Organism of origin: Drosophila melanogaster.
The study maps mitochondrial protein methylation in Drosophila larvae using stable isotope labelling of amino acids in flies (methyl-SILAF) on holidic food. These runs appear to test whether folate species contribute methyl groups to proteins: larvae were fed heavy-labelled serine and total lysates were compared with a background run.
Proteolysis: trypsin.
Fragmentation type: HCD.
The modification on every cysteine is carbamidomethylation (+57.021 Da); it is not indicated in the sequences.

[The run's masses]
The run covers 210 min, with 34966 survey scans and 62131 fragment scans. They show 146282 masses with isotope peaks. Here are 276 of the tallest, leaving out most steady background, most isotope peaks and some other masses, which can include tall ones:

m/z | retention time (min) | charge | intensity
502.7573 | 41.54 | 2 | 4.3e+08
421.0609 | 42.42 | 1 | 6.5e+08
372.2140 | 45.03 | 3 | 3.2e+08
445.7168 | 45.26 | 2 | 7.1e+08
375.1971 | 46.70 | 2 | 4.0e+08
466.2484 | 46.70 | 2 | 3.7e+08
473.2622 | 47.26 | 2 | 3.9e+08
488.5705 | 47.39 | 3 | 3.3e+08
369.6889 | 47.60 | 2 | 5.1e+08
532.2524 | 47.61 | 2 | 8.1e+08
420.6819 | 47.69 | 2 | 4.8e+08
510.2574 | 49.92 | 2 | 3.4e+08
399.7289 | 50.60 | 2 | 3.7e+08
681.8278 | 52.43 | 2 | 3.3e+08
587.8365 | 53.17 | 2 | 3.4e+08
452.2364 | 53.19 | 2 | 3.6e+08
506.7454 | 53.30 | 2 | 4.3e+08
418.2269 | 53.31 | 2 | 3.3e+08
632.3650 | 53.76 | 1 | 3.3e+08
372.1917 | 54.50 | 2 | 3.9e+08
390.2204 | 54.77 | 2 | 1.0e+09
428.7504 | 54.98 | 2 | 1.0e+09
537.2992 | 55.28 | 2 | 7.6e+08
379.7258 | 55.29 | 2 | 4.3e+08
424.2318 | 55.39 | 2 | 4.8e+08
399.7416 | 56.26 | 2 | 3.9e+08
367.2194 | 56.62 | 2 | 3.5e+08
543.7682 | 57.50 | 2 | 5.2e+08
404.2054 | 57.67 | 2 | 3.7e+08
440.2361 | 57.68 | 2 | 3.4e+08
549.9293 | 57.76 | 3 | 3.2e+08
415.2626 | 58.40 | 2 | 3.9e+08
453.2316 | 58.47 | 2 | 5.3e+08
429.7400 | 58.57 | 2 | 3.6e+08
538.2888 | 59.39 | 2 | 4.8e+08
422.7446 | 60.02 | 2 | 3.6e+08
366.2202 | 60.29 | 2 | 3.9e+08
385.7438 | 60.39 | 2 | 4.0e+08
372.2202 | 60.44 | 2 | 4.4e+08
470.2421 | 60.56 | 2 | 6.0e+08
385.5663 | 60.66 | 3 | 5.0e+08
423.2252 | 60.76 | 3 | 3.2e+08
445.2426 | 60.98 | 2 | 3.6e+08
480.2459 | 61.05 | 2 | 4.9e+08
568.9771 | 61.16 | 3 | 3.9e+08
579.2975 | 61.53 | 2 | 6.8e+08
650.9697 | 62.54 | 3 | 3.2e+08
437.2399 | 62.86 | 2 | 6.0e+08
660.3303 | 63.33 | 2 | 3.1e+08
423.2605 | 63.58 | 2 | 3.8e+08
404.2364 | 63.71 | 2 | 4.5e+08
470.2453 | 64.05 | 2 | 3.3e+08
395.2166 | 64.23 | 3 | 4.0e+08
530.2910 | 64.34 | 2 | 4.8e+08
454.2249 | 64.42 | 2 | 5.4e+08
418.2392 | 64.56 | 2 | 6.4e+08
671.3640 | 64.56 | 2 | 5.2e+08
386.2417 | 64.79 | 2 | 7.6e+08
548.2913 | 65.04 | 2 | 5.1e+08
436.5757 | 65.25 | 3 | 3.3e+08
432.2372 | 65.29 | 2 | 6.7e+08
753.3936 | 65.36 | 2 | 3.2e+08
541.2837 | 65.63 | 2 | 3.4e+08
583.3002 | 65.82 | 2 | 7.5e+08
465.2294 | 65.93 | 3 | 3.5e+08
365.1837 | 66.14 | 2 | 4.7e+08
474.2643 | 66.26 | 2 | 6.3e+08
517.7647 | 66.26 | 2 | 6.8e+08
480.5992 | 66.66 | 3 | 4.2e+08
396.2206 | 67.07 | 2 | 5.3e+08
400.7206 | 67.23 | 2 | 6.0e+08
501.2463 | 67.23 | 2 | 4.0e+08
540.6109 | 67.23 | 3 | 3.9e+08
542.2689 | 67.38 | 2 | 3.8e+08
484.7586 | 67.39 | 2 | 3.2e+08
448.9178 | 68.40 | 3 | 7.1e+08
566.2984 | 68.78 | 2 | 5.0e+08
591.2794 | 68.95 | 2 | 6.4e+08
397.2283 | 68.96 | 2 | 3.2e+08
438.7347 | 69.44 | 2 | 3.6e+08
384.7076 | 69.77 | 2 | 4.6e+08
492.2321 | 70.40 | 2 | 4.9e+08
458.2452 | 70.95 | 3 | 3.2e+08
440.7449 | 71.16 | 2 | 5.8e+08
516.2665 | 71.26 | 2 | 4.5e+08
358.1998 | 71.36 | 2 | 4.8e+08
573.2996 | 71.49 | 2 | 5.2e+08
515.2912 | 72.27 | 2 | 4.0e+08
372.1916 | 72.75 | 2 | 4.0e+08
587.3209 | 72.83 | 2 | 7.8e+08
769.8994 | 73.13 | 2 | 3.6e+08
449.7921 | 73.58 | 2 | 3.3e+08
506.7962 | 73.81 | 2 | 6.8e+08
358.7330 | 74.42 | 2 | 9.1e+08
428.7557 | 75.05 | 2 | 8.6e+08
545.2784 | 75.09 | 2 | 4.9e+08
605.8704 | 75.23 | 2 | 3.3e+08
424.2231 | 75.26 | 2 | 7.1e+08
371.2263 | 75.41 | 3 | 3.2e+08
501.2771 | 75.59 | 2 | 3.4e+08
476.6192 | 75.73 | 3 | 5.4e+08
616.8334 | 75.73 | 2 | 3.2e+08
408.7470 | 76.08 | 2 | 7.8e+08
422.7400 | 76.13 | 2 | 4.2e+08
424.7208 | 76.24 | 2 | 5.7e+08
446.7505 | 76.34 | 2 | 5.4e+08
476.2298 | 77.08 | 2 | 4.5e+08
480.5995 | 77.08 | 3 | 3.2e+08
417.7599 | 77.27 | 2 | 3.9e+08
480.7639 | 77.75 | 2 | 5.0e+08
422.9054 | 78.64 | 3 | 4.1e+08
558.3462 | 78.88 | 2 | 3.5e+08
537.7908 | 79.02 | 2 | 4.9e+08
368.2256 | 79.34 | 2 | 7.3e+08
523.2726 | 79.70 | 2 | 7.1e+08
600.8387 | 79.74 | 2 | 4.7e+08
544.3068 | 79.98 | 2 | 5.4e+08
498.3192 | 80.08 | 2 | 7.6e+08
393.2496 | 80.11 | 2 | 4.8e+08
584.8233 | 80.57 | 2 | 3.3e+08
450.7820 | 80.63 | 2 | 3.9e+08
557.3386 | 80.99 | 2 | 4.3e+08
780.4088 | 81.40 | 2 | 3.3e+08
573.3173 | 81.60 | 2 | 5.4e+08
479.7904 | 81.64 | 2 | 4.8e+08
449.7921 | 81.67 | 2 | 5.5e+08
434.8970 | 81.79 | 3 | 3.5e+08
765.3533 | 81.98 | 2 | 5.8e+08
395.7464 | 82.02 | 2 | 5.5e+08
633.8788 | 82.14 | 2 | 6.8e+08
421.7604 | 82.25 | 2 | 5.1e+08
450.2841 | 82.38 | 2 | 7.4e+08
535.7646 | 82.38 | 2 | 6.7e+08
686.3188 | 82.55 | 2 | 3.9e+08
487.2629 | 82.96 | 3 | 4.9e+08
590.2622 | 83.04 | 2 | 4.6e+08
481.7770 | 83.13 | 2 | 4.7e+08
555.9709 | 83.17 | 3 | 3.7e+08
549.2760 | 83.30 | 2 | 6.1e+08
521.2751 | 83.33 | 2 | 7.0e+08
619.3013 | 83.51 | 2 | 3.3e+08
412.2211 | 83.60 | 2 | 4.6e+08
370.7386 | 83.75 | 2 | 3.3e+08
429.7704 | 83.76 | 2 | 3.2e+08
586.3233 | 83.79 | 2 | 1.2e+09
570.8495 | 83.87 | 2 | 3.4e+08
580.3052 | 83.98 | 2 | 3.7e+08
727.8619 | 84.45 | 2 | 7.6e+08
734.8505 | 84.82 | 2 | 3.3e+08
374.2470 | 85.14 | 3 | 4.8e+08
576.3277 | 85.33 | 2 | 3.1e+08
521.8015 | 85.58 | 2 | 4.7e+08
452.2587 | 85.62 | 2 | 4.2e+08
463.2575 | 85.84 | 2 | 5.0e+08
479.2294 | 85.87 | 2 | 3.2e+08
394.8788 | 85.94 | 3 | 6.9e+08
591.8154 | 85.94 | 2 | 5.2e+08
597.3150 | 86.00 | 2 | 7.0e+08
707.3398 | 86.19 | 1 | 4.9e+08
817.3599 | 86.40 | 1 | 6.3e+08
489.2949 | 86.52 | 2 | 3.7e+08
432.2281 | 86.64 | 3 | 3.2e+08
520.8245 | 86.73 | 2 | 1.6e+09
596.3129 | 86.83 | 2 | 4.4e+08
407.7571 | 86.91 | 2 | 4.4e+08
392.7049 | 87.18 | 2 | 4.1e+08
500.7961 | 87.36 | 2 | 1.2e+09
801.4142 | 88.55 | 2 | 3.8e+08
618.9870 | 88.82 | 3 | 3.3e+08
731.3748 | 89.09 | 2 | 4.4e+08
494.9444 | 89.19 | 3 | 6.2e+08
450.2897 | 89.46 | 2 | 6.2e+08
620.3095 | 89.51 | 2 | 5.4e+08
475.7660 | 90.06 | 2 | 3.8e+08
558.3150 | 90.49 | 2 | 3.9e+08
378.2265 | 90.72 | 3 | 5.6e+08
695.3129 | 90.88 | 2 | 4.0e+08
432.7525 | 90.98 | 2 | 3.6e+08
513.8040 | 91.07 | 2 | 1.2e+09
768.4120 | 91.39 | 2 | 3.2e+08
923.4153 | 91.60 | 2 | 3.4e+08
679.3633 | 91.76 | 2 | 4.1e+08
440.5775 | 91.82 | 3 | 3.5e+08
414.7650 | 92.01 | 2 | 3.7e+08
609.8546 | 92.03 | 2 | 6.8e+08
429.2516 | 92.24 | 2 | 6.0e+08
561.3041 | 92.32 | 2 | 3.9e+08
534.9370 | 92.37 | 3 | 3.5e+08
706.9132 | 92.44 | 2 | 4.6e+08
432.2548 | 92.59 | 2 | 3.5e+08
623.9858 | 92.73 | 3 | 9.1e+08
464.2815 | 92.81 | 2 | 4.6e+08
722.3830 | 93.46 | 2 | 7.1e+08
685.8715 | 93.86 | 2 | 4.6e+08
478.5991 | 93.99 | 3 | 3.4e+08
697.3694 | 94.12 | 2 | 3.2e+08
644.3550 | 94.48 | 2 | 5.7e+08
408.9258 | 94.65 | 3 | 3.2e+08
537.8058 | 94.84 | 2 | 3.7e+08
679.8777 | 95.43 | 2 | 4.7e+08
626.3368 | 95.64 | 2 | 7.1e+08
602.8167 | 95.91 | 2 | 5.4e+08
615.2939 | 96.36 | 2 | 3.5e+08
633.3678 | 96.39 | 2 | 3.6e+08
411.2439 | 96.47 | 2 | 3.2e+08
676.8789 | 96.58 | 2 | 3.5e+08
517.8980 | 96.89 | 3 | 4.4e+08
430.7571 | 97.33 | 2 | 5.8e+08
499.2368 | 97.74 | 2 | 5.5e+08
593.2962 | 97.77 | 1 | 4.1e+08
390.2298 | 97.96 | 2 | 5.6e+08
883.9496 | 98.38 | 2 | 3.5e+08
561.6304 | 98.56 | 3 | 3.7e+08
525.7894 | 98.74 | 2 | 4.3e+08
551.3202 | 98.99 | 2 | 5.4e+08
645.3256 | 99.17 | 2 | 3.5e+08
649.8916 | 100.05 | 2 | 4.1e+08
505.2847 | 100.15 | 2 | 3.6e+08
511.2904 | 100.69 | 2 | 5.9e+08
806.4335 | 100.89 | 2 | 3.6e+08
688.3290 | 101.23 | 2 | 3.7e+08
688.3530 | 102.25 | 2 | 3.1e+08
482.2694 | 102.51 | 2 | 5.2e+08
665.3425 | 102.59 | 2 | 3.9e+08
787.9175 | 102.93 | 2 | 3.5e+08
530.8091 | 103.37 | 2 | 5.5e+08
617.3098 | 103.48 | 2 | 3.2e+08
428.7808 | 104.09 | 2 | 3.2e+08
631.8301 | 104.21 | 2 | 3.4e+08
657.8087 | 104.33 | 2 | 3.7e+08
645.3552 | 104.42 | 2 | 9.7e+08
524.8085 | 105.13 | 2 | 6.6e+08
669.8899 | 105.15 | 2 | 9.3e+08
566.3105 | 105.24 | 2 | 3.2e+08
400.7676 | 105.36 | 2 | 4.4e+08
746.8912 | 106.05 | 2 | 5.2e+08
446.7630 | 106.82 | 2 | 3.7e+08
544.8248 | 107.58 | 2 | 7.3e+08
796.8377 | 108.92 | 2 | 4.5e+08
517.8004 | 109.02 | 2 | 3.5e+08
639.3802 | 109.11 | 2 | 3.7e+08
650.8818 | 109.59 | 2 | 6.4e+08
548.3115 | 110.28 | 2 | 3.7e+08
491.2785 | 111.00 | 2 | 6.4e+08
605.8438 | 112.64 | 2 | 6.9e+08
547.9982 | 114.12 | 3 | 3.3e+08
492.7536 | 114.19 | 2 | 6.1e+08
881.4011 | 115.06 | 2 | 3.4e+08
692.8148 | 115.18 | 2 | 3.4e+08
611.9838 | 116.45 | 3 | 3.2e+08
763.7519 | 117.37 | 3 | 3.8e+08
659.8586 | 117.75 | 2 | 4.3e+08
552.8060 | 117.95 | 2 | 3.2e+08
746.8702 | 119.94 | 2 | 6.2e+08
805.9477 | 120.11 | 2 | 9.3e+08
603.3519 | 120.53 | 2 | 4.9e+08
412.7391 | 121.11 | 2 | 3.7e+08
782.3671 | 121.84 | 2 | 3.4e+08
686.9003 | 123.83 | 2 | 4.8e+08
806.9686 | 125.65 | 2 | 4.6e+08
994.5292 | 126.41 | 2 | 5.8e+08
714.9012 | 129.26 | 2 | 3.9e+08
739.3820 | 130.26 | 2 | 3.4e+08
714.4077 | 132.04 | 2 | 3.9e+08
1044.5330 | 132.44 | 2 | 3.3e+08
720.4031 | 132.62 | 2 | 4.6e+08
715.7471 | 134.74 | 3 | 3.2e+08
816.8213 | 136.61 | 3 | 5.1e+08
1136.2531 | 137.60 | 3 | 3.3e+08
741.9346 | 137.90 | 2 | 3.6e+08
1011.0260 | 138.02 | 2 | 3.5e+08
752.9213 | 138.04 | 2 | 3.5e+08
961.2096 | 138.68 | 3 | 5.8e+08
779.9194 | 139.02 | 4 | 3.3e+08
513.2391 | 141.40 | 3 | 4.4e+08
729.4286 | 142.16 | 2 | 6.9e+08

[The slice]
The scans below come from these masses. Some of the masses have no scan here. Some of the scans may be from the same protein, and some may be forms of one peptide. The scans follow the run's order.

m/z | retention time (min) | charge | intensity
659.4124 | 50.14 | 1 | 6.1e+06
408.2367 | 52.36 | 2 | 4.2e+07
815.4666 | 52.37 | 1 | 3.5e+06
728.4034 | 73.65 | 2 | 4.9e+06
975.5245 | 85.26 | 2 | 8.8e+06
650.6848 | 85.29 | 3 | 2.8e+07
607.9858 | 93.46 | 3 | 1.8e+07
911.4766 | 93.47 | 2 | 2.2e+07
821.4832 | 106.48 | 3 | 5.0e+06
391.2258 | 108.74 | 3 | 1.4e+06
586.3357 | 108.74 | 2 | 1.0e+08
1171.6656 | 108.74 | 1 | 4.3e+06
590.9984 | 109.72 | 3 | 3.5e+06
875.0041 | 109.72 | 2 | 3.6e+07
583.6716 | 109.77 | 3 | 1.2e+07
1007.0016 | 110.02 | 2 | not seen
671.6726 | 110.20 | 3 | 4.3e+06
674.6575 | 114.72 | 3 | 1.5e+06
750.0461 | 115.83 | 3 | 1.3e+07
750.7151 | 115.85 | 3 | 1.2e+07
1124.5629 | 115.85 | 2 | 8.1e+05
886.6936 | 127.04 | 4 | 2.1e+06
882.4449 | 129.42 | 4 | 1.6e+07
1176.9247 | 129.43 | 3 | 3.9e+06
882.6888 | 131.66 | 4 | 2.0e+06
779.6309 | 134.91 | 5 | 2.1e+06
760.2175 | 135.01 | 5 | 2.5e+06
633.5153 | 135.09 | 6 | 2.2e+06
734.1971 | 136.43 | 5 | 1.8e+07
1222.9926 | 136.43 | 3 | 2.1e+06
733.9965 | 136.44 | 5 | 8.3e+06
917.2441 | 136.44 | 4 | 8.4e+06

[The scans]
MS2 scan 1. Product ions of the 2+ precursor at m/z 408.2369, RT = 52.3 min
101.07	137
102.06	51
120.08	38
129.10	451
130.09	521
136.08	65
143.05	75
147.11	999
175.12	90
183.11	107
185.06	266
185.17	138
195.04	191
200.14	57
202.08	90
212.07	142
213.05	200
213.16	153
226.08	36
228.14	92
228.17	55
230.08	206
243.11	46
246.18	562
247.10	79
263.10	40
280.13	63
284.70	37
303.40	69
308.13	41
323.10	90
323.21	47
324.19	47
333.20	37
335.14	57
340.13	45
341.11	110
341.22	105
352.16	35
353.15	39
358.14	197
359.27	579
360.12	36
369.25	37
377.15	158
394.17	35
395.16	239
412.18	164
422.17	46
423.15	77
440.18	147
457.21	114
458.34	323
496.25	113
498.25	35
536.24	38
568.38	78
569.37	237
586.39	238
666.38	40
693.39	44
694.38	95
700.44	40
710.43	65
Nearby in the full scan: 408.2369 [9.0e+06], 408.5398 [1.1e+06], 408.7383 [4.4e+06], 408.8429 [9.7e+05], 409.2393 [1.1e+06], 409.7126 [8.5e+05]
Assigned peaks: 147.11 (y1), 359.27 (y3), 246.18 (y2), 130.09 (y1-NH3), 129.10 (y1-H2O), 458.34 (y4), 586.39 (y5), 569.37 (y5-NH3), 230.08 (b2), 213.05 (b2-NH3), 358.14 (b3), 213.16 (int(VL)), 440.18 (b4-NH3), 212.07 (b2-H2O), 185.17 (int(VL-CO)), 101.07 (imm. Q), 457.21 (b4), 341.11 (b3-NH3), 341.22 (int(QVL)), 228.14 (int(QV)), 202.08 (a2), 200.14 (int(QV-CO)), 228.17 (y2-H2O), 243.11 (int(NQ)), 340.13 (b3-H2O), 700.44 (y6)
Possible peptides:
* DNQVLVK (very high, 99%)
From: Enoyl-[acyl-carrier-protein] reductase, mitochondrial (Mecr, Q9V6U9)

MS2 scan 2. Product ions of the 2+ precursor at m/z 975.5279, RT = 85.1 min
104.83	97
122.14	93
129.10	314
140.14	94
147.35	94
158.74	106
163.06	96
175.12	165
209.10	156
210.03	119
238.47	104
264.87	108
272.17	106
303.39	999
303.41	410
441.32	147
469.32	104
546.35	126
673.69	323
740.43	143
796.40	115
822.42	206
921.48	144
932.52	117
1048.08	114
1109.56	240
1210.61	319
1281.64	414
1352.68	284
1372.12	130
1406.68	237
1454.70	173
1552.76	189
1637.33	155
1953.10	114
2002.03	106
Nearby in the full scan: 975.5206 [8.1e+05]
Assigned peaks: 1281.64 (y12), 1210.61 (y11), 1352.68 (y13), 1109.56 (y10), 822.42 (y7), 1552.76 (y15), 175.12 (y1), 441.32 (a5), 921.48 (y8), 740.43 (b8), 469.32 (b5)
Possible peptides:
* KVGLAEAATSTVNPTTAYR (very high, 99%)
From: Enoyl-[acyl-carrier-protein] reductase, mitochondrial (Mecr, Q9V6U9)

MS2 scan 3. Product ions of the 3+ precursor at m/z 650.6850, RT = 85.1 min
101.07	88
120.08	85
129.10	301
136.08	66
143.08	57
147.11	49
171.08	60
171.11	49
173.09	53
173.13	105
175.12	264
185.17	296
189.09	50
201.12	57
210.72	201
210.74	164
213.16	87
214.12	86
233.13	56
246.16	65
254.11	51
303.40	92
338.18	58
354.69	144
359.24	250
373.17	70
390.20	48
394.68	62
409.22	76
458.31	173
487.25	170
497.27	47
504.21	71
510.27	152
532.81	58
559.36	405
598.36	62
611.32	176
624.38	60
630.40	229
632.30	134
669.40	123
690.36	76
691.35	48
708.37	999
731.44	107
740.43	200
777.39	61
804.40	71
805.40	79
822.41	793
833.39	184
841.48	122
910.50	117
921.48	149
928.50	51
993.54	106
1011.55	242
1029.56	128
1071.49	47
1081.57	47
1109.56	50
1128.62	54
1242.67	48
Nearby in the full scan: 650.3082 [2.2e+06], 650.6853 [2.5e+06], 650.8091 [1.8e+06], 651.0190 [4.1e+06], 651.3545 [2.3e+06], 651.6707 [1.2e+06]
Same neutral mass as scan 2, at another charge and at about the same time. The peaks in common include scan 2's b8, y1, y7, y8 and y10.
Assigned peaks: 708.37 (y6), 822.41 (y7), 175.12 (y1), 1011.55 (b11-H2O), 740.43 (b8), 611.32 (y5), 510.27 (y4), 921.48 (y8), 354.69 (y6^2+), 1029.56 (b11), 669.40 (b7), 841.48 (b9), 910.50 (b10-H2O), 173.13 (int(TV-CO)), 214.12 (int(VN)), 409.22 (y3), 690.36 (y6-H2O), 804.40 (y7-H2O), 373.17 (int(EAAT)), 136.08 (imm. Y), 598.36 (b6), 171.08 (int(TS-H2O)), 338.18 (y2), 201.12 (int(TV)), 143.08 (int(AA)), 1128.62 (b12), 173.09 (int(AT)), 928.50 (b10), 189.09 (int(TS)), 1109.56 (y10), 171.11 (int(GL)), 1242.67 (b13)
Possible peptides:
* KVGLAEAATSTVNPTTAYR (very high, 99%)
From: Enoyl-[acyl-carrier-protein] reductase, mitochondrial (Mecr, Q9V6U9)

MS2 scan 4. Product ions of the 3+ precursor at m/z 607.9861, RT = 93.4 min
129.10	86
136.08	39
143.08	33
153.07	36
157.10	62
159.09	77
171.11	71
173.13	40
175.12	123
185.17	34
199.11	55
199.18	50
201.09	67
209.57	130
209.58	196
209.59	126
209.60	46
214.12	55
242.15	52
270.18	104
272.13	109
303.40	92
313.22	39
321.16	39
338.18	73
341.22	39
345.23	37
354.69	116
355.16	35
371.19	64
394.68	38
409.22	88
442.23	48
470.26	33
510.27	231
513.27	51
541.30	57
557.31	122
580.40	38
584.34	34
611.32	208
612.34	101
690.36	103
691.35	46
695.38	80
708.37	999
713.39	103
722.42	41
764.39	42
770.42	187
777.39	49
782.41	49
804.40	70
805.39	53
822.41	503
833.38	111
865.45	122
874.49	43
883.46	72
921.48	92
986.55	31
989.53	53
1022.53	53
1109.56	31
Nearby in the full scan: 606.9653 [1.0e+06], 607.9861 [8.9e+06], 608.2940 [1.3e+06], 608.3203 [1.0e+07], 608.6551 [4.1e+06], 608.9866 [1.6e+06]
Relative to scan 3, the neutral mass is about 128.10 Da lighter. Shared peaks include that scan's y3, y4, y5, y6, y6^2+, y7, y8 and y10. Moved by the same mass: scan 3's b6 to 470.26 (b5 here), b7 to 541.30 (b6 here), b8 to 612.34 (b7 here), b9 to 713.39 (b8 here).
Assigned peaks: 708.37 (y6), 822.41 (y7), 510.27 (y4), 611.32 (y5), 175.12 (y1), 354.69 (y6^2+), 272.13 (int(AEA)), 270.18 (b3), 690.36 (y6-H2O), 713.39 (b8), 612.34 (b7), 921.48 (y8), 409.22 (y3), 129.10 (a2), 695.38 (b8-H2O), 338.18 (y2), 883.46 (b10-H2O), 171.11 (int(GL)), 804.40 (y7-H2O), 201.09 (int(AE)), 371.19 (int(GLAE)), 157.10 (b2), 541.30 (b6), 199.11 (int(PT)), 214.12 (int(VN)), 805.39 (y7-NH3), 1022.53 (y9), 242.15 (int(GLA)), 782.41 (b9-H2O), 136.08 (imm. Y), 313.22 (a4), 341.22 (b4), 321.16 (y2-NH3), 584.34 (a7), 143.08 (int(AA)), 470.26 (b5), 1109.56 (y10)
Possible peptides:
* VGLAEAATSTVNPTTAYR (very high, 99%)
From: Enoyl-[acyl-carrier-protein] reductase, mitochondrial (Mecr, Q9V6U9)

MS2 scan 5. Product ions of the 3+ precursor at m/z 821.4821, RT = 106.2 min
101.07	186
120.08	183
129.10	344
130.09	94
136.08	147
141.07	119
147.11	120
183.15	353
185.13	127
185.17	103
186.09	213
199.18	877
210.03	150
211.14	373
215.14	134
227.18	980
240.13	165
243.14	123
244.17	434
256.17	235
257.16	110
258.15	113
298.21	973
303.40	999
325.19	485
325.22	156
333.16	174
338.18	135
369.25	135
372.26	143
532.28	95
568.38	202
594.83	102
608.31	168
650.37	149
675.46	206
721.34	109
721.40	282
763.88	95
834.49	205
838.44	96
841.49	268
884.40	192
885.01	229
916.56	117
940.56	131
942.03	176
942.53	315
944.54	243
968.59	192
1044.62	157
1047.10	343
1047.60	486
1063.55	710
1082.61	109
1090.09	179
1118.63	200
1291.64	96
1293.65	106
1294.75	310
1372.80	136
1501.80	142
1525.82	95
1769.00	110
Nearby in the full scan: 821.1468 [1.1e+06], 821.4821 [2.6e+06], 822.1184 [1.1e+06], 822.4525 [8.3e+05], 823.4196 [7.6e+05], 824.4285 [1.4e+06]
Assigned peaks: 227.18 (b2), 298.21 (b3), 199.18 (a2), 1047.60 (y19^2+ isotope), 325.19 (int(PIN)), 244.17 (y2), 129.10 (y1-H2O), 1047.10 (y19^2+), 942.53 (y17^2+ isotope), 256.17 (int(LAA)), 885.01 (y16^2+), 568.38 (y5), 101.07 (imm. Q), 942.03 (y17^2+), 608.31 (int(PINPAD)), 240.13 (int(AAP)), 1044.62 (y9), 325.22 (int(PVK)), 136.08 (imm. Y), 372.26 (y3), 1372.80 (y12), 369.25 (b4), 147.11 (y1), 916.56 (y8), 1769.00 (y16), 1082.61 (y20^2+), 130.09 (y1-NH3)
Possible peptides:
* ILAAPINPADINTIQGKYPVKPK isolated at M+1 (very high, 98%)
From: Enoyl-[acyl-carrier-protein] reductase, mitochondrial (Mecr, Q9V6U9)

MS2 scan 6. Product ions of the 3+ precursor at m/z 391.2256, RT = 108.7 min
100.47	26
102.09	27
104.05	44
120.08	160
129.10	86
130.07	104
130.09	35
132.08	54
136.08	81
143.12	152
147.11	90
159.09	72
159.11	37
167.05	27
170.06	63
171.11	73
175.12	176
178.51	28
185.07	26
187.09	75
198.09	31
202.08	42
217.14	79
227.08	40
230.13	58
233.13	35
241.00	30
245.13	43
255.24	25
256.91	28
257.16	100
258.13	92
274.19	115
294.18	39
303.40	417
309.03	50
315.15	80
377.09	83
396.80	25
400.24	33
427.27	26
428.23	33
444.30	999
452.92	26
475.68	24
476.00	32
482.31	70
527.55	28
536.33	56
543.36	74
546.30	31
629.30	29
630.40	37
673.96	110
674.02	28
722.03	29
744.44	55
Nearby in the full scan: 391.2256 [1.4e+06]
Assigned peaks: 444.30 (y4), 175.12 (y1), 143.12 (int(GI-CO)), 274.19 (y2), 257.16 (y2-NH3), 258.13 (b2), 315.15 (b3), 543.36 (y5), 171.11 (int(GI)), 159.09 (imm. W), 230.13 (a2), 744.44 (y7), 202.08 (int(NS)), 630.40 (y6), 428.23 (b4), 400.24 (a4), 629.30 (b6), 427.27 (y4-NH3)
Possible peptides:
* AWGINSVGIVR (very high, 99%)
From: Enoyl-[acyl-carrier-protein] reductase, mitochondrial (Mecr, Q9V6U9)

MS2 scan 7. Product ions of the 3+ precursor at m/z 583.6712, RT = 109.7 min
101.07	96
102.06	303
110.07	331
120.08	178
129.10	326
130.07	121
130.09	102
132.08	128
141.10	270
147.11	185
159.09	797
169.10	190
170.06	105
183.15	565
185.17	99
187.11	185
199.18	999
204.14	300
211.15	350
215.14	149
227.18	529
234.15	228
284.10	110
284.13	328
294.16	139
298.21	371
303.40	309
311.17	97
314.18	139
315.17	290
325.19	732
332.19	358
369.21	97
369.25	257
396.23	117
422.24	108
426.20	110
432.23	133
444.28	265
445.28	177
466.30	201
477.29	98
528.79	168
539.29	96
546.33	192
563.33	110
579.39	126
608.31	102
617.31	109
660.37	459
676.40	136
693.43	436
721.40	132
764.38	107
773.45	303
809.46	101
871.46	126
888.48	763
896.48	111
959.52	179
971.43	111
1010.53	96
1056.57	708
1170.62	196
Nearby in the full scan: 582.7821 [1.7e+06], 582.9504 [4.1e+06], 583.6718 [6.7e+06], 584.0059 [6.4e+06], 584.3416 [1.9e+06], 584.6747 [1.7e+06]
Assigned peaks: 199.18 (a2), 888.48 (y8), 325.19 (int(PIN)), 1056.57 (y10), 183.15 (int(PI-CO)), 227.18 (b2), 660.37 (y6), 693.43 (b7), 298.21 (b3), 332.19 (y3), 211.15 (int(PI)), 284.13 (int(PAD)), 129.10 (y1-H2O), 773.45 (y7), 204.14 (y2), 315.17 (y3-NH3), 141.10 (int(AP-CO)), 369.25 (b4), 466.30 (b5), 1170.62 (y11), 546.33 (y5), 169.10 (int(AP)), 187.11 (y2-NH3), 147.11 (y1), 959.52 (y9), 445.28 (y4), 528.79 (y10^2+), 215.14 (int(TI)), 314.18 (y3-H2O), 676.40 (b7-NH3), 579.39 (b6), 871.46 (y8-NH3), 396.23 (int(APIN)), 422.24 (int(PINP)), 130.09 (y1-NH3), 608.31 (int(PINPAD)), 809.46 (y16-H2O^2+), 101.07 (imm. Q)
Possible peptides:
* ILAAPINPADINTIQGK (very high, 99%)
From: Enoyl-[acyl-carrier-protein] reductase, mitochondrial (Mecr, Q9V6U9)

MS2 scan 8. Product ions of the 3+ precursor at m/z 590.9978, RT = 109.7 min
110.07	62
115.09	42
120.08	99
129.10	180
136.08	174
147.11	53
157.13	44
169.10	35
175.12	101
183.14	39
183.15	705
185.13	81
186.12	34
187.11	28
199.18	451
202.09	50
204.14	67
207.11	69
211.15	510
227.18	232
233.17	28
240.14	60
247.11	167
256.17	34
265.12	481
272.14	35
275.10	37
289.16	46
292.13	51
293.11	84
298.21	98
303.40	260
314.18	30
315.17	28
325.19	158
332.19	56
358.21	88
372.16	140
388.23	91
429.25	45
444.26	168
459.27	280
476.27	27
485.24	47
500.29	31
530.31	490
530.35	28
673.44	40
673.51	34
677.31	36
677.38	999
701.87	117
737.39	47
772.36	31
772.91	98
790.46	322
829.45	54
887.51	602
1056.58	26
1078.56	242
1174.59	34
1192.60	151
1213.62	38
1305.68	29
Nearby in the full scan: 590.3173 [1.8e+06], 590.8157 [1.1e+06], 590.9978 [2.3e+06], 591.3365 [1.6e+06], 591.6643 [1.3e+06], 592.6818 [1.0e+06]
Against scan 7, this peptide measures about 21.98 Da heavier. The peaks in common include that scan's b2, b3, y1, y2 and y3. Moved by the same mass: that scan's y10 to 1078.56, y11 to 1192.60.
Assigned peaks: 199.18 (a2), 1078.56 (y10), 227.18 (b2), 129.10 (y1-H2O), 1192.60 (y11), 701.87 (y13^2+), 772.91 (y15^2+), 298.21 (b3), 204.14 (y2), 332.19 (y3), 829.45 (y16^2+), 147.11 (y1), 737.39 (y14^2+), 186.12 (y2-H2O), 1174.59 (y11-H2O), 314.18 (y3-H2O), 1305.68 (y12), 315.17 (y3-NH3), 187.11 (y2-NH3)
Possible peptides:
* ILAAPINPADINTIQGK plus a sodium ion in place of a proton (+21.982 Da), site not determined (high, 90%)
From: Enoyl-[acyl-carrier-protein] reductase, mitochondrial (Mecr, Q9V6U9)

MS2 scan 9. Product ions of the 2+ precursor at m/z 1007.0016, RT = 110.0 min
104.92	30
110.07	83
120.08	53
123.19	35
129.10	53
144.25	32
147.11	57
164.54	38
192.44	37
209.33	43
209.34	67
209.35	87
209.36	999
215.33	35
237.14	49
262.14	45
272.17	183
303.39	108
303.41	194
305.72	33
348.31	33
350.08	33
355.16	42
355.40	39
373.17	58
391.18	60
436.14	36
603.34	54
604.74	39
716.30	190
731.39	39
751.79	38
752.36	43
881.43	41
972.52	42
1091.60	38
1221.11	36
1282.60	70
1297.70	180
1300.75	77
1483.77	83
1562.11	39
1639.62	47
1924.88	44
Assigned peaks: 716.30 (b6), 1297.70 (y11), 1483.77 (y13), 110.07 (imm. H), 1282.60 (b11), 391.18 (y3), 373.17 (y3-H2O), 147.11 (y1), 603.34 (y5), 129.10 (y1-H2O), 262.14 (y2), 355.16 (int(EPQ)), 731.39 (y6)
Possible peptides:
* YTQHGEPQEVLQLVEDK (high, 90%)
From: Enoyl-[acyl-carrier-protein] reductase, mitochondrial (Mecr, Q9V6U9)

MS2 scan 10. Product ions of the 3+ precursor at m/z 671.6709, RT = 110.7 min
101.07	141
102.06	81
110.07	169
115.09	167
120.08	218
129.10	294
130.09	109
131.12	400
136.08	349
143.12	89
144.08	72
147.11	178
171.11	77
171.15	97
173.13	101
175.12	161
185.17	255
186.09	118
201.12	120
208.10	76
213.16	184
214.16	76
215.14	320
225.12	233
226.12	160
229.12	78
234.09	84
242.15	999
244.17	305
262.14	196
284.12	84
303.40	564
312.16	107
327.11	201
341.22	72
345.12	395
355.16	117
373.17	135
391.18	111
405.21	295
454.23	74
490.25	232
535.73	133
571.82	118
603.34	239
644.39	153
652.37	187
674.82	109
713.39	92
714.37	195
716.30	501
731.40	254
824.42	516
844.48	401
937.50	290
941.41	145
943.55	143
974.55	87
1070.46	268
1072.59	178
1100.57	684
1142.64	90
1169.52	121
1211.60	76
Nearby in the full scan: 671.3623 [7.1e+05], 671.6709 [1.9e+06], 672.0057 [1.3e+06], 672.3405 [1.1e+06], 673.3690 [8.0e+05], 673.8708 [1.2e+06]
Same neutral mass as scan 9, in a different charge state. Shared peaks include that scan's b6, y1, y2, y3, y5 and y6.
Assigned peaks: 716.30 (b6), 844.48 (y7), 136.08 (imm. Y), 129.10 (y1-H2O), 1070.46 (b9), 731.40 (y6), 603.34 (y5), 490.25 (y4), 262.14 (y2), 714.37 (y6-NH3), 147.11 (y1), 1072.59 (y9), 110.07 (imm. H), 941.41 (b8), 943.55 (y8), 101.07 (imm. Q), 373.17 (y3-H2O), 535.73 (b9^2+), 1169.52 (b10), 355.16 (int(EPQ)), 391.18 (y3), 130.09 (y1-NH3), 713.39 (y6-H2O), 284.12 (int(GEP)), 102.06 (imm. E), 454.23 (int(PQEV)), 341.22 (int(VLQ))
Possible peptides:
* YTQHGEPQEVLQLVEDK (very high, 99%)
From: Enoyl-[acyl-carrier-protein] reductase, mitochondrial (Mecr, Q9V6U9)

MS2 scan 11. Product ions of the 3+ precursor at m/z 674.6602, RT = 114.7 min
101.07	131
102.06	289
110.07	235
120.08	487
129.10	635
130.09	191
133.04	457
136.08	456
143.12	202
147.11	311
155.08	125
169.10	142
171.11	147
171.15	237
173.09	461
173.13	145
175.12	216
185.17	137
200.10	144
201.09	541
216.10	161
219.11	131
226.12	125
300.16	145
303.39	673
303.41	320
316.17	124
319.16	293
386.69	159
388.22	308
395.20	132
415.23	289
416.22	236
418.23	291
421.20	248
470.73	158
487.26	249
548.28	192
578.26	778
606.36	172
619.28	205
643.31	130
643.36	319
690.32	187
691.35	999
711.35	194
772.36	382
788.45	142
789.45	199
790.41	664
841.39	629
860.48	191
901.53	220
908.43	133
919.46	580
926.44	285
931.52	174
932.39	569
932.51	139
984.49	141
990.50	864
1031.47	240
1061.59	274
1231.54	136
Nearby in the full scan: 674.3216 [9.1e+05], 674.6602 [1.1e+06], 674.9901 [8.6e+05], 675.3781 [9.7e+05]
Assigned peaks: 691.35 (y6), 990.50 (y9), 578.26 (y5), 790.41 (y7), 129.10 (y1-H2O), 919.46 (y8), 932.39 (b9), 120.08 (imm. F), 133.04 (imm. C(cam)), 772.36 (b8), 147.11 (y1), 319.16 (y3), 418.23 (y4), 102.06 (imm. E), 415.23 (b4), 1031.47 (b10), 130.09 (y1-NH3), 300.16 (int(VAE)), 1231.54 (b12), 316.17 (b3)
Possible peptides:
* FPAVGGNECVAEVICVGDK isolated at M+1 (very high, 98%)
From: Enoyl-[acyl-carrier-protein] reductase, mitochondrial (Mecr, Q9V6U9)

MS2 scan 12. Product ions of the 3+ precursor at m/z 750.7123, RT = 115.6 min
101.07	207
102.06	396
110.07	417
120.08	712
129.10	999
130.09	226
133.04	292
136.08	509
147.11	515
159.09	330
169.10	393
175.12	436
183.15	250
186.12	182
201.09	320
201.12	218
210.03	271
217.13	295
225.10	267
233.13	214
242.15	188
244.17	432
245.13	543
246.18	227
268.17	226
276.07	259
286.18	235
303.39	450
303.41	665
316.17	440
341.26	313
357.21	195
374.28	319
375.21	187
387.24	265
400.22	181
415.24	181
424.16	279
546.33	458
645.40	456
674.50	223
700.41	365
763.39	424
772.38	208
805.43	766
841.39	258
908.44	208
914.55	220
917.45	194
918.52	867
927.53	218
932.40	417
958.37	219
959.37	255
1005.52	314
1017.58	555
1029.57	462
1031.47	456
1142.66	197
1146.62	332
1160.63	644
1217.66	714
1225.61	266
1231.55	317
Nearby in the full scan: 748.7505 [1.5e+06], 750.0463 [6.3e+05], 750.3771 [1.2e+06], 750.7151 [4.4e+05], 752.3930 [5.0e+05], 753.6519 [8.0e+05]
Assigned peaks: 129.10 (y1-H2O), 918.52 (y8), 805.43 (y7), 1217.66 (y11), 120.08 (imm. F), 1017.58 (y9), 245.13 (b2), 147.11 (y1), 546.33 (y5), 645.40 (y6), 1031.47 (b10), 316.17 (b3), 932.40 (b9), 102.06 (imm. E), 1146.62 (y10), 374.28 (y3), 1231.55 (b12), 217.13 (a2), 133.04 (imm. C(cam)), 387.24 (a4), 246.18 (y2), 130.09 (y1-NH3), 268.17 (int(PAV)), 908.44 (y17-H2O^2+), 917.45 (y17^2+), 415.24 (b4), 400.22 (int(VGDK))
Possible peptides:
* FPAVGGNECVAEVICVGDKVK isolated at M+2 (very high, 98%)
From: Enoyl-[acyl-carrier-protein] reductase, mitochondrial (Mecr, Q9V6U9)

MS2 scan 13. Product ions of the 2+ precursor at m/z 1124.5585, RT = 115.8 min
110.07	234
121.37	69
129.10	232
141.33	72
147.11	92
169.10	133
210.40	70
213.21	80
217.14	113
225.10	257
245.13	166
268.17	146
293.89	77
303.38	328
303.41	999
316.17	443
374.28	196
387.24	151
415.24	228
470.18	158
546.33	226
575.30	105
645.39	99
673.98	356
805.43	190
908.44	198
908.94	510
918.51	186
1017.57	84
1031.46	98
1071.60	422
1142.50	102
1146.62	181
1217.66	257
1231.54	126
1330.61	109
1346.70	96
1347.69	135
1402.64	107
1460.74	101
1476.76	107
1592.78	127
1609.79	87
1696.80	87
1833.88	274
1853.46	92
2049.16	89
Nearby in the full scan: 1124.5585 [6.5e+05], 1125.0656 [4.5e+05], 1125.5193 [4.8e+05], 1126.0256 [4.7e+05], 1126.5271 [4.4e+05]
Assigned peaks: 908.94 (y17-NH3^2+), 316.17 (b3), 1833.88 (y17), 1217.66 (y11), 129.10 (y1-H2O), 415.24 (b4), 546.33 (y5), 908.44 (y17-H2O^2+), 374.28 (y3), 805.43 (y7), 918.51 (y8), 1146.62 (y10), 245.13 (b2), 387.24 (a4), 268.17 (int(PAV)), 169.10 (int(PA)), 1231.54 (b12), 217.14 (a2), 1330.61 (b13), 1476.76 (y13), 645.39 (y6), 1031.46 (b10), 147.11 (y1), 1017.57 (y9)
Possible peptides:
* FPAVGGNECVAEVICVGDKVK (high, 90%)
From: Enoyl-[acyl-carrier-protein] reductase, mitochondrial (Mecr, Q9V6U9)

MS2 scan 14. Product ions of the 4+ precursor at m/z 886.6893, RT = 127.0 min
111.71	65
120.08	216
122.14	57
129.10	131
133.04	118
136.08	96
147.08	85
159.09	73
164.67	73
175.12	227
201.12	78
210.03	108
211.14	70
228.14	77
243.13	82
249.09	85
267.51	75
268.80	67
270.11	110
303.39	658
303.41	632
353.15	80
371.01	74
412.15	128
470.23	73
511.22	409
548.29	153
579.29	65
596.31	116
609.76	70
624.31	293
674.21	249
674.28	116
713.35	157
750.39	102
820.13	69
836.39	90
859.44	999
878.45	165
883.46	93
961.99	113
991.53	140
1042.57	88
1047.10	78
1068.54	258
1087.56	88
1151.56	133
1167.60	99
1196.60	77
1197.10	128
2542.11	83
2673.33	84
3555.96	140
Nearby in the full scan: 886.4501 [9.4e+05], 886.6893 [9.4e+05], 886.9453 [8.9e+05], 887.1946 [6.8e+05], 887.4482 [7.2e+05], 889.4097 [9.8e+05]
Assigned peaks: 1068.54 (y9), 175.12 (y1), 120.08 (imm. F), 878.45 (b7), 713.35 (y5), 991.53 (b8), 1151.56 (b9), 133.04 (imm. C(cam)), 270.11 (int(PGD)), 750.39 (b6), 883.46 (y7), 1087.56 (b9-CH4SO), 228.14 (int(AVG)), 470.23 (int(PGDTV))
Possible peptides:
* M[Oxidation]LKDFVQLCPGDTVIQN[Deamidated]GANSAVGQAVHQLCR (low, 40%)
* M[Oxidation]LKDFVQLCPGDTVIQNGANSAVGQAVHQLCR isolated at M+1 (low, 40%)
* M[Oxidation]LKDFVQLCPGDTVIQNGAN[Deamidated]SAVGQAVHQLCR (very low, 10%)
The extra dalton could be deamidation or an isotope peak.
From: Enoyl-[acyl-carrier-protein] reductase, mitochondrial (Mecr, Q9V6U9)

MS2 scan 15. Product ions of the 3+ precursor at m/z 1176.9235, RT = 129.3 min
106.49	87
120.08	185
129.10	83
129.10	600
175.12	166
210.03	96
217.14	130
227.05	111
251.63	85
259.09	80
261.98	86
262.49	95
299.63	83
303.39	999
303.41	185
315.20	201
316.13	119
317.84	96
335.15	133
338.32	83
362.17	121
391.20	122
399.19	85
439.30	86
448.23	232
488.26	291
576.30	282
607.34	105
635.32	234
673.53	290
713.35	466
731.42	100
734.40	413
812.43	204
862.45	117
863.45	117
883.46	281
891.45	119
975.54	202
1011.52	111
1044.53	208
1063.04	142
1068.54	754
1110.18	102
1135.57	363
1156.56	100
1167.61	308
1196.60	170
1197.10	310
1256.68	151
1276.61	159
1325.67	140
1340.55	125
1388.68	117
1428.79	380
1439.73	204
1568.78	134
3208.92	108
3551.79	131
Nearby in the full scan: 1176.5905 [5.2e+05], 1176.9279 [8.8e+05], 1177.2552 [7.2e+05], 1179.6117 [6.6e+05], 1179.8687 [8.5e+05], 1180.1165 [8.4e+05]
Assigned peaks: 1068.54 (y9), 713.35 (y5), 734.40 (b6), 1135.57 (b9), 1197.10 (y23^2+ isotope), 1167.61 (y10), 488.26 (b4), 576.30 (y4), 883.46 (y7), 635.32 (b5), 448.23 (y3), 812.43 (y6), 1439.73 (y13), 975.54 (b8), 120.08 (imm. F), 1196.60 (y23^2+), 175.12 (y1), 1276.61 (y24^2+), 1325.67 (y12), 1568.78 (y29-H2O^2+), 335.15 (y2), 217.14 (a2), 391.20 (int(KDF)), 362.17 (int(DFV)), 863.45 (b7 isotope), 1388.68 (y26-NH3^2+), 862.45 (b7), 1011.52 (y8)
Possible peptides:
* MLKDFVQLCPGDTVIQNGANSAVGQAVHQLCR isolated at M+2 (very high, 98%)
From: Enoyl-[acyl-carrier-protein] reductase, mitochondrial (Mecr, Q9V6U9)

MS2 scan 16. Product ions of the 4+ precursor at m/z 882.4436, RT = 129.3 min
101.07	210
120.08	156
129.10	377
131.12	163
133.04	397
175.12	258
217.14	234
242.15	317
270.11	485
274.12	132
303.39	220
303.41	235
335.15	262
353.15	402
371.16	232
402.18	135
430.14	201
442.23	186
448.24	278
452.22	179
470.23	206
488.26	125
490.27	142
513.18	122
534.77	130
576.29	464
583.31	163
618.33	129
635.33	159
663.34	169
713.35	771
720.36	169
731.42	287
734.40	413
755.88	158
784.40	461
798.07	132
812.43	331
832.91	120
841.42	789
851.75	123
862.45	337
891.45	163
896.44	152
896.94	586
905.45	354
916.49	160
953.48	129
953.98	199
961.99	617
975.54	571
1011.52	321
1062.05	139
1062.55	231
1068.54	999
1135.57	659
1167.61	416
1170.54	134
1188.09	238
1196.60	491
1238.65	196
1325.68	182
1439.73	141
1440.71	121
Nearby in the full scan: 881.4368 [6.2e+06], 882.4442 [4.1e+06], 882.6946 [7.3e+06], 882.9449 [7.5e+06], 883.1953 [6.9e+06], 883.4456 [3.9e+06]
Assigned peaks: 1068.54 (y9), 841.42 (y16^2+), 713.35 (y5), 1135.57 (b9), 961.99 (y18^2+), 896.94 (y17-NH3^2+), 975.54 (b8), 1196.60 (y23^2+), 270.11 (int(PGD)), 576.29 (y4), 784.40 (y15^2+), 1167.61 (y10), 734.40 (b6), 133.04 (imm. C(cam)), 905.45 (y17^2+), 862.45 (b7), 812.43 (y6), 1011.52 (y8), 242.15 (int(QL)), 448.24 (y3), 335.15 (y2), 175.12 (y1), 1188.09 (y23-NH3^2+), 217.14 (a2), 371.16 (int(PGDT)), 1062.55 (y20^2+ isotope), 101.07 (imm. Q), 470.23 (int(PGDTV)), 430.14 (int(CPGD)), 953.98 (y18-NH3^2+ isotope), 1238.65 (y11), 442.23 (y7^2+), 1325.68 (y12), 663.34 (y12^2+), 720.36 (y13^2+), 583.31 (int(PGDTVI)), 635.33 (b5), 755.88 (y14^2+), 120.08 (imm. F), 896.44 (y17-H2O^2+), 490.27 (int(KDFV)), 1439.73 (y13), 1062.05 (y20^2+), 402.18 (int(QLC)), 798.07 (y23^3+), 274.12 (int(LC)), 534.77 (y9^2+), 953.48 (y18-NH3^2+), 488.26 (b4), 832.91 (y16-NH3^2+)
Possible peptides:
* MLKDFVQLCPGDTVIQNGANSAVGQAVHQLCR (very high, 99%)
From: Enoyl-[acyl-carrier-protein] reductase, mitochondrial (Mecr, Q9V6U9)

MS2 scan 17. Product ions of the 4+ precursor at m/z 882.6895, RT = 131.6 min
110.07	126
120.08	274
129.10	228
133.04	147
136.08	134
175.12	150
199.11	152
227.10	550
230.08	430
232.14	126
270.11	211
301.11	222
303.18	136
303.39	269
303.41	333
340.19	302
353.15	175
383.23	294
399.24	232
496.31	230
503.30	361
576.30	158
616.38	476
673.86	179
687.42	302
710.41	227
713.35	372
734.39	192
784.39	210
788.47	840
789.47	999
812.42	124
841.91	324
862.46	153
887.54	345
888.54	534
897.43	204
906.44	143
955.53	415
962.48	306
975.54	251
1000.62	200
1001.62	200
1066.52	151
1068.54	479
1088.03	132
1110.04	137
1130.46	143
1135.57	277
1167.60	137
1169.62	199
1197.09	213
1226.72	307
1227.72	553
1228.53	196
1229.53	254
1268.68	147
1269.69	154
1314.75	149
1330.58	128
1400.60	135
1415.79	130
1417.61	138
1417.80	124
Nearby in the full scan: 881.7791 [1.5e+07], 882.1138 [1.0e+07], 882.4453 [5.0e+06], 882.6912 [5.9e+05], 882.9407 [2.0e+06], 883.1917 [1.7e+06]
Relative to scan 16, this peptide measures about 0.98 Da heavier. Shared peaks include scan 16's b9, y1, y4, y5, y6, y9, y10 and y15^2+. Shifted by that mass, divided by the ion's charge: that scan's y16^2+ to 841.91, y18^2+ to 962.48, y23^2+ to 1197.09.
Assigned peaks: 1068.54 (y9), 713.35 (y5), 841.91 (y16^2+), 962.48 (y18^2+), 1135.57 (b9), 120.08 (imm. F), 975.54 (b8), 301.11 (int(QN[Deamidated]G)), 1197.09 (y23^2+), 270.11 (int(PGD)), 784.39 (y15^2+), 897.43 (y17-NH3^2+), 734.39 (b6), 576.30 (y4), 862.46 (b7), 175.12 (y1), 133.04 (imm. C(cam)), 1167.60 (y10), 110.07 (imm. H), 812.42 (y6)
Possible peptides:
* MLKDFVQLCPGDTVIQN[Deamidated]GANSAVGQAVHQLCR (high, 85%)
From: Enoyl-[acyl-carrier-protein] reductase, mitochondrial (Mecr, Q9V6U9)

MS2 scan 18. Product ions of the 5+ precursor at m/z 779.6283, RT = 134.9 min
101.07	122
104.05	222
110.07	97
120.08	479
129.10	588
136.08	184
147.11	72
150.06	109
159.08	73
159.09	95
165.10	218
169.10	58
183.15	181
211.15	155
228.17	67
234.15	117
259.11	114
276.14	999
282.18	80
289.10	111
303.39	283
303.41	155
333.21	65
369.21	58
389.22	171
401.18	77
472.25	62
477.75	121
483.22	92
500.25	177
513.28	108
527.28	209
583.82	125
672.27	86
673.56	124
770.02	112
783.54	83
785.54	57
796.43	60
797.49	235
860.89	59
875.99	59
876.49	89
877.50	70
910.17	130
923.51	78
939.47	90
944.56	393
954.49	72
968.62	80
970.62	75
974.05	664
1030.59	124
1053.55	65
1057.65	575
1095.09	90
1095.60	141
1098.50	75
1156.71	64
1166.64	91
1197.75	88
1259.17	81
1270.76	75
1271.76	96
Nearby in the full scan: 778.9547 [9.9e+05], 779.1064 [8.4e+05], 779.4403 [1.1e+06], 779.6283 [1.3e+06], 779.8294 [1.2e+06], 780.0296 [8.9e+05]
Assigned peaks: 129.10 (y1-H2O), 120.08 (imm. F), 527.28 (b10^2+), 136.08 (imm. Y), 211.15 (b2-NH3), 1095.60 (y19^2+ isotope), 583.82 (b11^2+), 101.07 (imm. Q), 477.75 (b9^2+), 234.15 (y2), 110.07 (imm. H), 159.09 (imm. W), 1166.64 (b11), 1095.09 (y19^2+), 1259.17 (y23^2+), 282.18 (int(PLA)), 923.51 (b19-NH3^2+), 147.11 (y1), 954.49 (b9), 228.17 (b2), 1053.55 (b10), 333.21 (y3), 796.43 (b16^2+), 369.21 (int(PLAS))
Possible peptides:
* VKGFEAGQHVIPLASGLGTWTTHAVYKEDQLLIVSK isolated at M+1 (high, 85%)
From: Enoyl-[acyl-carrier-protein] reductase, mitochondrial (Mecr, Q9V6U9)

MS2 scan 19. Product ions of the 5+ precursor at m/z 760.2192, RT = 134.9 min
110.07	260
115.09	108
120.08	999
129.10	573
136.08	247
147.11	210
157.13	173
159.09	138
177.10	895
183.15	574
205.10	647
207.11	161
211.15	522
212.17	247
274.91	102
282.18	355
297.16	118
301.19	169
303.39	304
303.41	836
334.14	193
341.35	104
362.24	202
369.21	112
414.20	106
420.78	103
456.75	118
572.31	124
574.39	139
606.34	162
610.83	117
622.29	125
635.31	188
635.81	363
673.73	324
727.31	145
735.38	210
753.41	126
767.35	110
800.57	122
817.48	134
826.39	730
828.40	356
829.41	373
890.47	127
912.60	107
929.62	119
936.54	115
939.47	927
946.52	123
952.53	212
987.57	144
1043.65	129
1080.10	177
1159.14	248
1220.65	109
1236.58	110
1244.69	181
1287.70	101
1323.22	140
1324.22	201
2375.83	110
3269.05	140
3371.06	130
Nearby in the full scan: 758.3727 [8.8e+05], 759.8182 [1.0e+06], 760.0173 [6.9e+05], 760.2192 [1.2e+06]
Assigned peaks: 120.08 (imm. F), 939.47 (b9), 177.10 (a2), 826.39 (b8), 205.10 (b2), 183.15 (int(IP-CO)), 129.10 (y1-H2O), 211.15 (int(IP)), 282.18 (int(PLA)), 110.07 (imm. H), 1159.14 (y20^2+), 136.08 (imm. Y), 952.53 (y26^3+), 147.11 (y1), 362.24 (y3), 334.14 (b3), 1080.10 (y18^2+), 727.31 (b7), 1323.22 (y24^2+), 574.39 (y5), 159.09 (imm. W), 817.48 (y14^2+), 1043.65 (y9), 800.57 (y7), 610.83 (b12^2+), 936.54 (y16^2+), 369.21 (int(PLAS)), 1220.65 (b12), 1287.70 (y23^2+)
Possible peptides:
* GFEAGQHVIPLASGLGTWTTHAVYKEDQLLIVSKK isolated at M+3 (high, 90%)
From: Enoyl-[acyl-carrier-protein] reductase, mitochondrial (Mecr, Q9V6U9)

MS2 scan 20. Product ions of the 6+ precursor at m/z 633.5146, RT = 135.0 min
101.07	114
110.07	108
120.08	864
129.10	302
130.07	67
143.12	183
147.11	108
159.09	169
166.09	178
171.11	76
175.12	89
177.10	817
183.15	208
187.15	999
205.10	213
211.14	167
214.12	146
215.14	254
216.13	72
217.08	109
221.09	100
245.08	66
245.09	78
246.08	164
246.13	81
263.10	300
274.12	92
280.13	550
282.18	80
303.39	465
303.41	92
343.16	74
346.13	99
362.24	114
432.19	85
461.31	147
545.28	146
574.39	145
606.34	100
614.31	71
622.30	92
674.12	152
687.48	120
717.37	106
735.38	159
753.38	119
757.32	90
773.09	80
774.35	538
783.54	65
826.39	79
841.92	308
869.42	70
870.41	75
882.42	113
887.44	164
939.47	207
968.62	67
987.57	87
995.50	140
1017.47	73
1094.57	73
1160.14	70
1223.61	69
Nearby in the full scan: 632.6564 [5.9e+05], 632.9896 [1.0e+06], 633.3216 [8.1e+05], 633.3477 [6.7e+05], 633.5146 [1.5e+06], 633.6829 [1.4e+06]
Assigned peaks: 120.08 (imm. F), 177.10 (a2), 129.10 (y1-H2O), 205.10 (b2), 939.47 (b9), 159.09 (imm. W), 461.31 (y4), 574.39 (y5), 687.48 (y6), 101.07 (imm. Q), 362.24 (y3), 147.11 (y1), 110.07 (imm. H), 773.09 (y20^3+), 282.18 (int(PLA)), 826.39 (b8), 783.54 (y7-NH3)
Possible peptides:
* GFEAGQHVIPLASGLGTWTTHAVYKEDQLLIVSKK isolated at M+2 (high, 85%)
From: Enoyl-[acyl-carrier-protein] reductase, mitochondrial (Mecr, Q9V6U9)

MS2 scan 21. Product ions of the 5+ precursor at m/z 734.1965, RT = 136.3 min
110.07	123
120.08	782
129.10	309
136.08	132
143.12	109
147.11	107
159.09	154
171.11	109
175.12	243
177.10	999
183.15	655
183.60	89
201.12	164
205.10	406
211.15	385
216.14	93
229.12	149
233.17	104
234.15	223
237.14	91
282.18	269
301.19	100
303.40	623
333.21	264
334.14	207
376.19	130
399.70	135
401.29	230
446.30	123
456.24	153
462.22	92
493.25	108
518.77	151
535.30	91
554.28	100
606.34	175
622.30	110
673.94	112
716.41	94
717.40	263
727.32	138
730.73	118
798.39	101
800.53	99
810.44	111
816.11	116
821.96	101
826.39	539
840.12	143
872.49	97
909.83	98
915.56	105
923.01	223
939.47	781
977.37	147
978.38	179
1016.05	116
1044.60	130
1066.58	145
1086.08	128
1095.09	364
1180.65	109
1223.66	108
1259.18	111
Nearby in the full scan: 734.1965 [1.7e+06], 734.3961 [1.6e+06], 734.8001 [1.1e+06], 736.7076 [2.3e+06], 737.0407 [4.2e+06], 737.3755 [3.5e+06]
Assigned peaks: 177.10 (a2), 120.08 (imm. F), 939.47 (b9), 183.15 (int(IP-CO)), 826.39 (b8), 205.10 (b2), 211.15 (int(IP)), 1095.09 (y19^2+), 129.10 (y1-H2O), 282.18 (int(PLA)), 333.21 (y3), 234.15 (y2), 923.01 (y16^2+), 334.14 (b3), 159.09 (imm. W), 518.77 (b10^2+), 1066.58 (y18^2+), 727.32 (b7), 136.08 (imm. Y), 1044.60 (y9), 1086.08 (y19-H2O^2+), 110.07 (imm. H), 446.30 (y4), 816.11 (y22^3+), 1016.05 (y17^2+), 1259.18 (y23^2+), 143.12 (int(GL-CO)), 171.11 (int(GL)), 1223.66 (y22^2+), 147.11 (y1), 915.56 (y8), 821.96 (y14^2+), 798.39 (a8), 800.53 (y7), 909.83 (y25^3+), 872.49 (y15^2+), 216.14 (y2-H2O), 237.14 (int(HV))
Possible peptides:
* GFEAGQHVIPLASGLGTWTTHAVYKEDQLLIVSK isolated at M+1 (very high, 99%)
From: Enoyl-[acyl-carrier-protein] reductase, mitochondrial (Mecr, Q9V6U9)

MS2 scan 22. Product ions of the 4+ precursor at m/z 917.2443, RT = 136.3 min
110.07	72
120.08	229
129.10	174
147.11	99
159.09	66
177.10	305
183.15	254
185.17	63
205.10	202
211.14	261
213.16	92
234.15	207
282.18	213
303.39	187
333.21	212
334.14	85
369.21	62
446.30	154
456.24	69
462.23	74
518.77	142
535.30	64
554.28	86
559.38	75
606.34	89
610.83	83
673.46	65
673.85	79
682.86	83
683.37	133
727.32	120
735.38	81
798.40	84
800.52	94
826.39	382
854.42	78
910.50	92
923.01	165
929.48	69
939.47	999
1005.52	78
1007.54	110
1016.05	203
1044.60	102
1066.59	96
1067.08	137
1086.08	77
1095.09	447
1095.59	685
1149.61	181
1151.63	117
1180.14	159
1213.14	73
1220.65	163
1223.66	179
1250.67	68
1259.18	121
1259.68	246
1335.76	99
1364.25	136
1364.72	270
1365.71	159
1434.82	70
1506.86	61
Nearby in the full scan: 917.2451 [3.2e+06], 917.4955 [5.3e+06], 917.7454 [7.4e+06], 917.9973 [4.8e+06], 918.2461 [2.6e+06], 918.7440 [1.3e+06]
Assigned peaks: 939.47 (b9), 1095.59 (y19^2+ isotope), 1095.09 (y19^2+), 826.39 (b8), 177.10 (a2), 211.14 (int(IP)), 183.15 (int(IP-CO)), 1259.68 (y23^2+ isotope), 120.08 (imm. F), 282.18 (int(PLA)), 333.21 (y3), 234.15 (y2), 1016.05 (y17^2+), 205.10 (b2), 1149.61 (b11), 1223.66 (y22^2+), 129.10 (y1-H2O), 923.01 (y16^2+), 1220.65 (b12), 1180.14 (y21^2+), 446.30 (y4), 518.77 (b10^2+), 1364.25 (y25^2+), 1259.18 (y23^2+), 727.32 (b7), 1151.63 (y20^2+), 1007.54 (y17-NH3^2+), 1044.60 (y9), 147.11 (y1), 1335.76 (y11), 800.52 (y7), 213.16 (int(VI)), 334.14 (b3), 798.40 (a8), 610.83 (b12^2+), 682.86 (b14^2+), 673.85 (b14-H2O^2+), 1086.08 (y19-H2O^2+), 559.38 (y5), 110.07 (imm. H), 1434.82 (y12), 1250.67 (y23-NH3^2+), 159.09 (imm. W), 185.17 (int(VI-CO)), 369.21 (int(PLAS))
Possible peptides:
* GFEAGQHVIPLASGLGTWTTHAVYKEDQLLIVSK (very high, 99%)
From: Enoyl-[acyl-carrier-protein] reductase, mitochondrial (Mecr, Q9V6U9)

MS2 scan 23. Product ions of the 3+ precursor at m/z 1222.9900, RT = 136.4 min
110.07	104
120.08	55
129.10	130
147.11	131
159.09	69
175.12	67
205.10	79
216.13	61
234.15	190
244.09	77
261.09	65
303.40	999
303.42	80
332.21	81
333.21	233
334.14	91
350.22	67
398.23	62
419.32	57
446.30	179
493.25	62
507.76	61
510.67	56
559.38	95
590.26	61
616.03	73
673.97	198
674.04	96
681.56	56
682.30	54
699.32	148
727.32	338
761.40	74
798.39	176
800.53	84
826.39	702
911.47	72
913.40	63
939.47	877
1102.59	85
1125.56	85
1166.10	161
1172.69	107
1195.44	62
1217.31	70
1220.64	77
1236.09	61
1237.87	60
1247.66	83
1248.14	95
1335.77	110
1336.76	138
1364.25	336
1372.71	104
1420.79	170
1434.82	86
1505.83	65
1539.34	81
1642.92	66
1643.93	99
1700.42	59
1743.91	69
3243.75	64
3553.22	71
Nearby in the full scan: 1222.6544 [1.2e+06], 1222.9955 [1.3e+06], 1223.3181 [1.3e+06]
Assigned peaks: 939.47 (b9), 826.39 (b8), 727.32 (b7), 1364.25 (y25^2+), 333.21 (y3), 234.15 (y2), 446.30 (y4), 798.39 (a8), 1420.79 (y26^2+), 1166.10 (b23^2+), 699.32 (a7), 147.11 (y1), 129.10 (y1-H2O), 1172.69 (y10), 110.07 (imm. H), 1643.93 (y14 isotope), 559.38 (y5), 334.14 (b3), 1434.82 (y12), 800.53 (y7), 205.10 (b2), 1220.64 (b12), 244.09 (int(DQ)), 911.47 (b18^2+), 159.09 (imm. W), 350.22 (int(HVI)), 1642.92 (y14), 3243.75 (y30-H2O), 590.26 (b6), 216.13 (y2-H2O), 120.08 (imm. F)
Possible peptides:
* GFEAGQHVIPLASGLGTWTTHAVYKEDQLLIVSK isolated at M+1 (very high, 99%)
From: Enoyl-[acyl-carrier-protein] reductase, mitochondrial (Mecr, Q9V6U9)

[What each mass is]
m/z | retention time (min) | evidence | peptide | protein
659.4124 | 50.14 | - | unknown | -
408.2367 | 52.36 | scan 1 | DNQVLVK | Mecr
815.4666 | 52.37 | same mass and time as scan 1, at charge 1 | DNQVLVK | Mecr
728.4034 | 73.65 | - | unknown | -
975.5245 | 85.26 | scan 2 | KVGLAEAATSTVNPTTAYR | Mecr
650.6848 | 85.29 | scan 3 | KVGLAEAATSTVNPTTAYR | Mecr
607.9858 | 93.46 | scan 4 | VGLAEAATSTVNPTTAYR | Mecr
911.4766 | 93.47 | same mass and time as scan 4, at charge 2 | VGLAEAATSTVNPTTAYR | Mecr
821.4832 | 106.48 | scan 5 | ILAAPINPADINTIQGKYPVKPK isolated at M+1 | Mecr
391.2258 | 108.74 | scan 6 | AWGINSVGIVR | Mecr
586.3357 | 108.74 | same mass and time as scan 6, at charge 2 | AWGINSVGIVR | Mecr
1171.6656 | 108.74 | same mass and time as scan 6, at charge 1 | AWGINSVGIVR | Mecr
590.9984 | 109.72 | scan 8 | ILAAPINPADINTIQGK with a sodium ion in place of a proton (+21.982 Da) (unlocalised) | Mecr
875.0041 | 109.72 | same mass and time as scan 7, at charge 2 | ILAAPINPADINTIQGK | Mecr
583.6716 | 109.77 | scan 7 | ILAAPINPADINTIQGK | Mecr
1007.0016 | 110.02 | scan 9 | YTQHGEPQEVLQLVEDK | Mecr
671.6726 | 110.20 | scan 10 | YTQHGEPQEVLQLVEDK | Mecr
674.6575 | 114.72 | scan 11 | FPAVGGNECVAEVICVGDK isolated at M+1 | Mecr
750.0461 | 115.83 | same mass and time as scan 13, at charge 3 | FPAVGGNECVAEVICVGDKVK | Mecr
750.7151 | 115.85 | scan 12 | FPAVGGNECVAEVICVGDKVK isolated at M+2 | Mecr
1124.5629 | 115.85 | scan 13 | FPAVGGNECVAEVICVGDKVK | Mecr
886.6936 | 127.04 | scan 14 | M[Oxidation]LKDFVQLCPGDTVIQN[Deamidated]GANSAVGQAVHQLCR (uncertain) | Mecr
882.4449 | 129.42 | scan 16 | MLKDFVQLCPGDTVIQNGANSAVGQAVHQLCR | Mecr
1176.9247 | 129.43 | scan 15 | MLKDFVQLCPGDTVIQNGANSAVGQAVHQLCR isolated at M+2 | Mecr
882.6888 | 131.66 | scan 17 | MLKDFVQLCPGDTVIQN[Deamidated]GANSAVGQAVHQLCR | Mecr
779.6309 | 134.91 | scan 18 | VKGFEAGQHVIPLASGLGTWTTHAVYKEDQLLIVSK isolated at M+1 | Mecr
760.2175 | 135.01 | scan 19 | GFEAGQHVIPLASGLGTWTTHAVYKEDQLLIVSKK isolated at M+3 | Mecr
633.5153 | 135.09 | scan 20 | GFEAGQHVIPLASGLGTWTTHAVYKEDQLLIVSKK isolated at M+2 | Mecr
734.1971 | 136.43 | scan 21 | GFEAGQHVIPLASGLGTWTTHAVYKEDQLLIVSK isolated at M+1 | Mecr
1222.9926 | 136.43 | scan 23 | GFEAGQHVIPLASGLGTWTTHAVYKEDQLLIVSK isolated at M+1 | Mecr
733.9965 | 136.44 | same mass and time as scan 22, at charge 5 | GFEAGQHVIPLASGLGTWTTHAVYKEDQLLIVSK | Mecr
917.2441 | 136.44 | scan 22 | GFEAGQHVIPLASGLGTWTTHAVYKEDQLLIVSK | Mecr

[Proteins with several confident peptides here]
- Scans 1, 2, 3, 4, 5, 6, 7, 8, 9, 10, 11, 12, 13, 14, 15, 16, 17, 18, 19, 20, 21, 22 and 23: 13 peptides of Enoyl-[acyl-carrier-protein] reductase, mitochondrial (Mecr, Q9V6U9). These scans cover residues 28-44 and 50-196 of its 357 residues.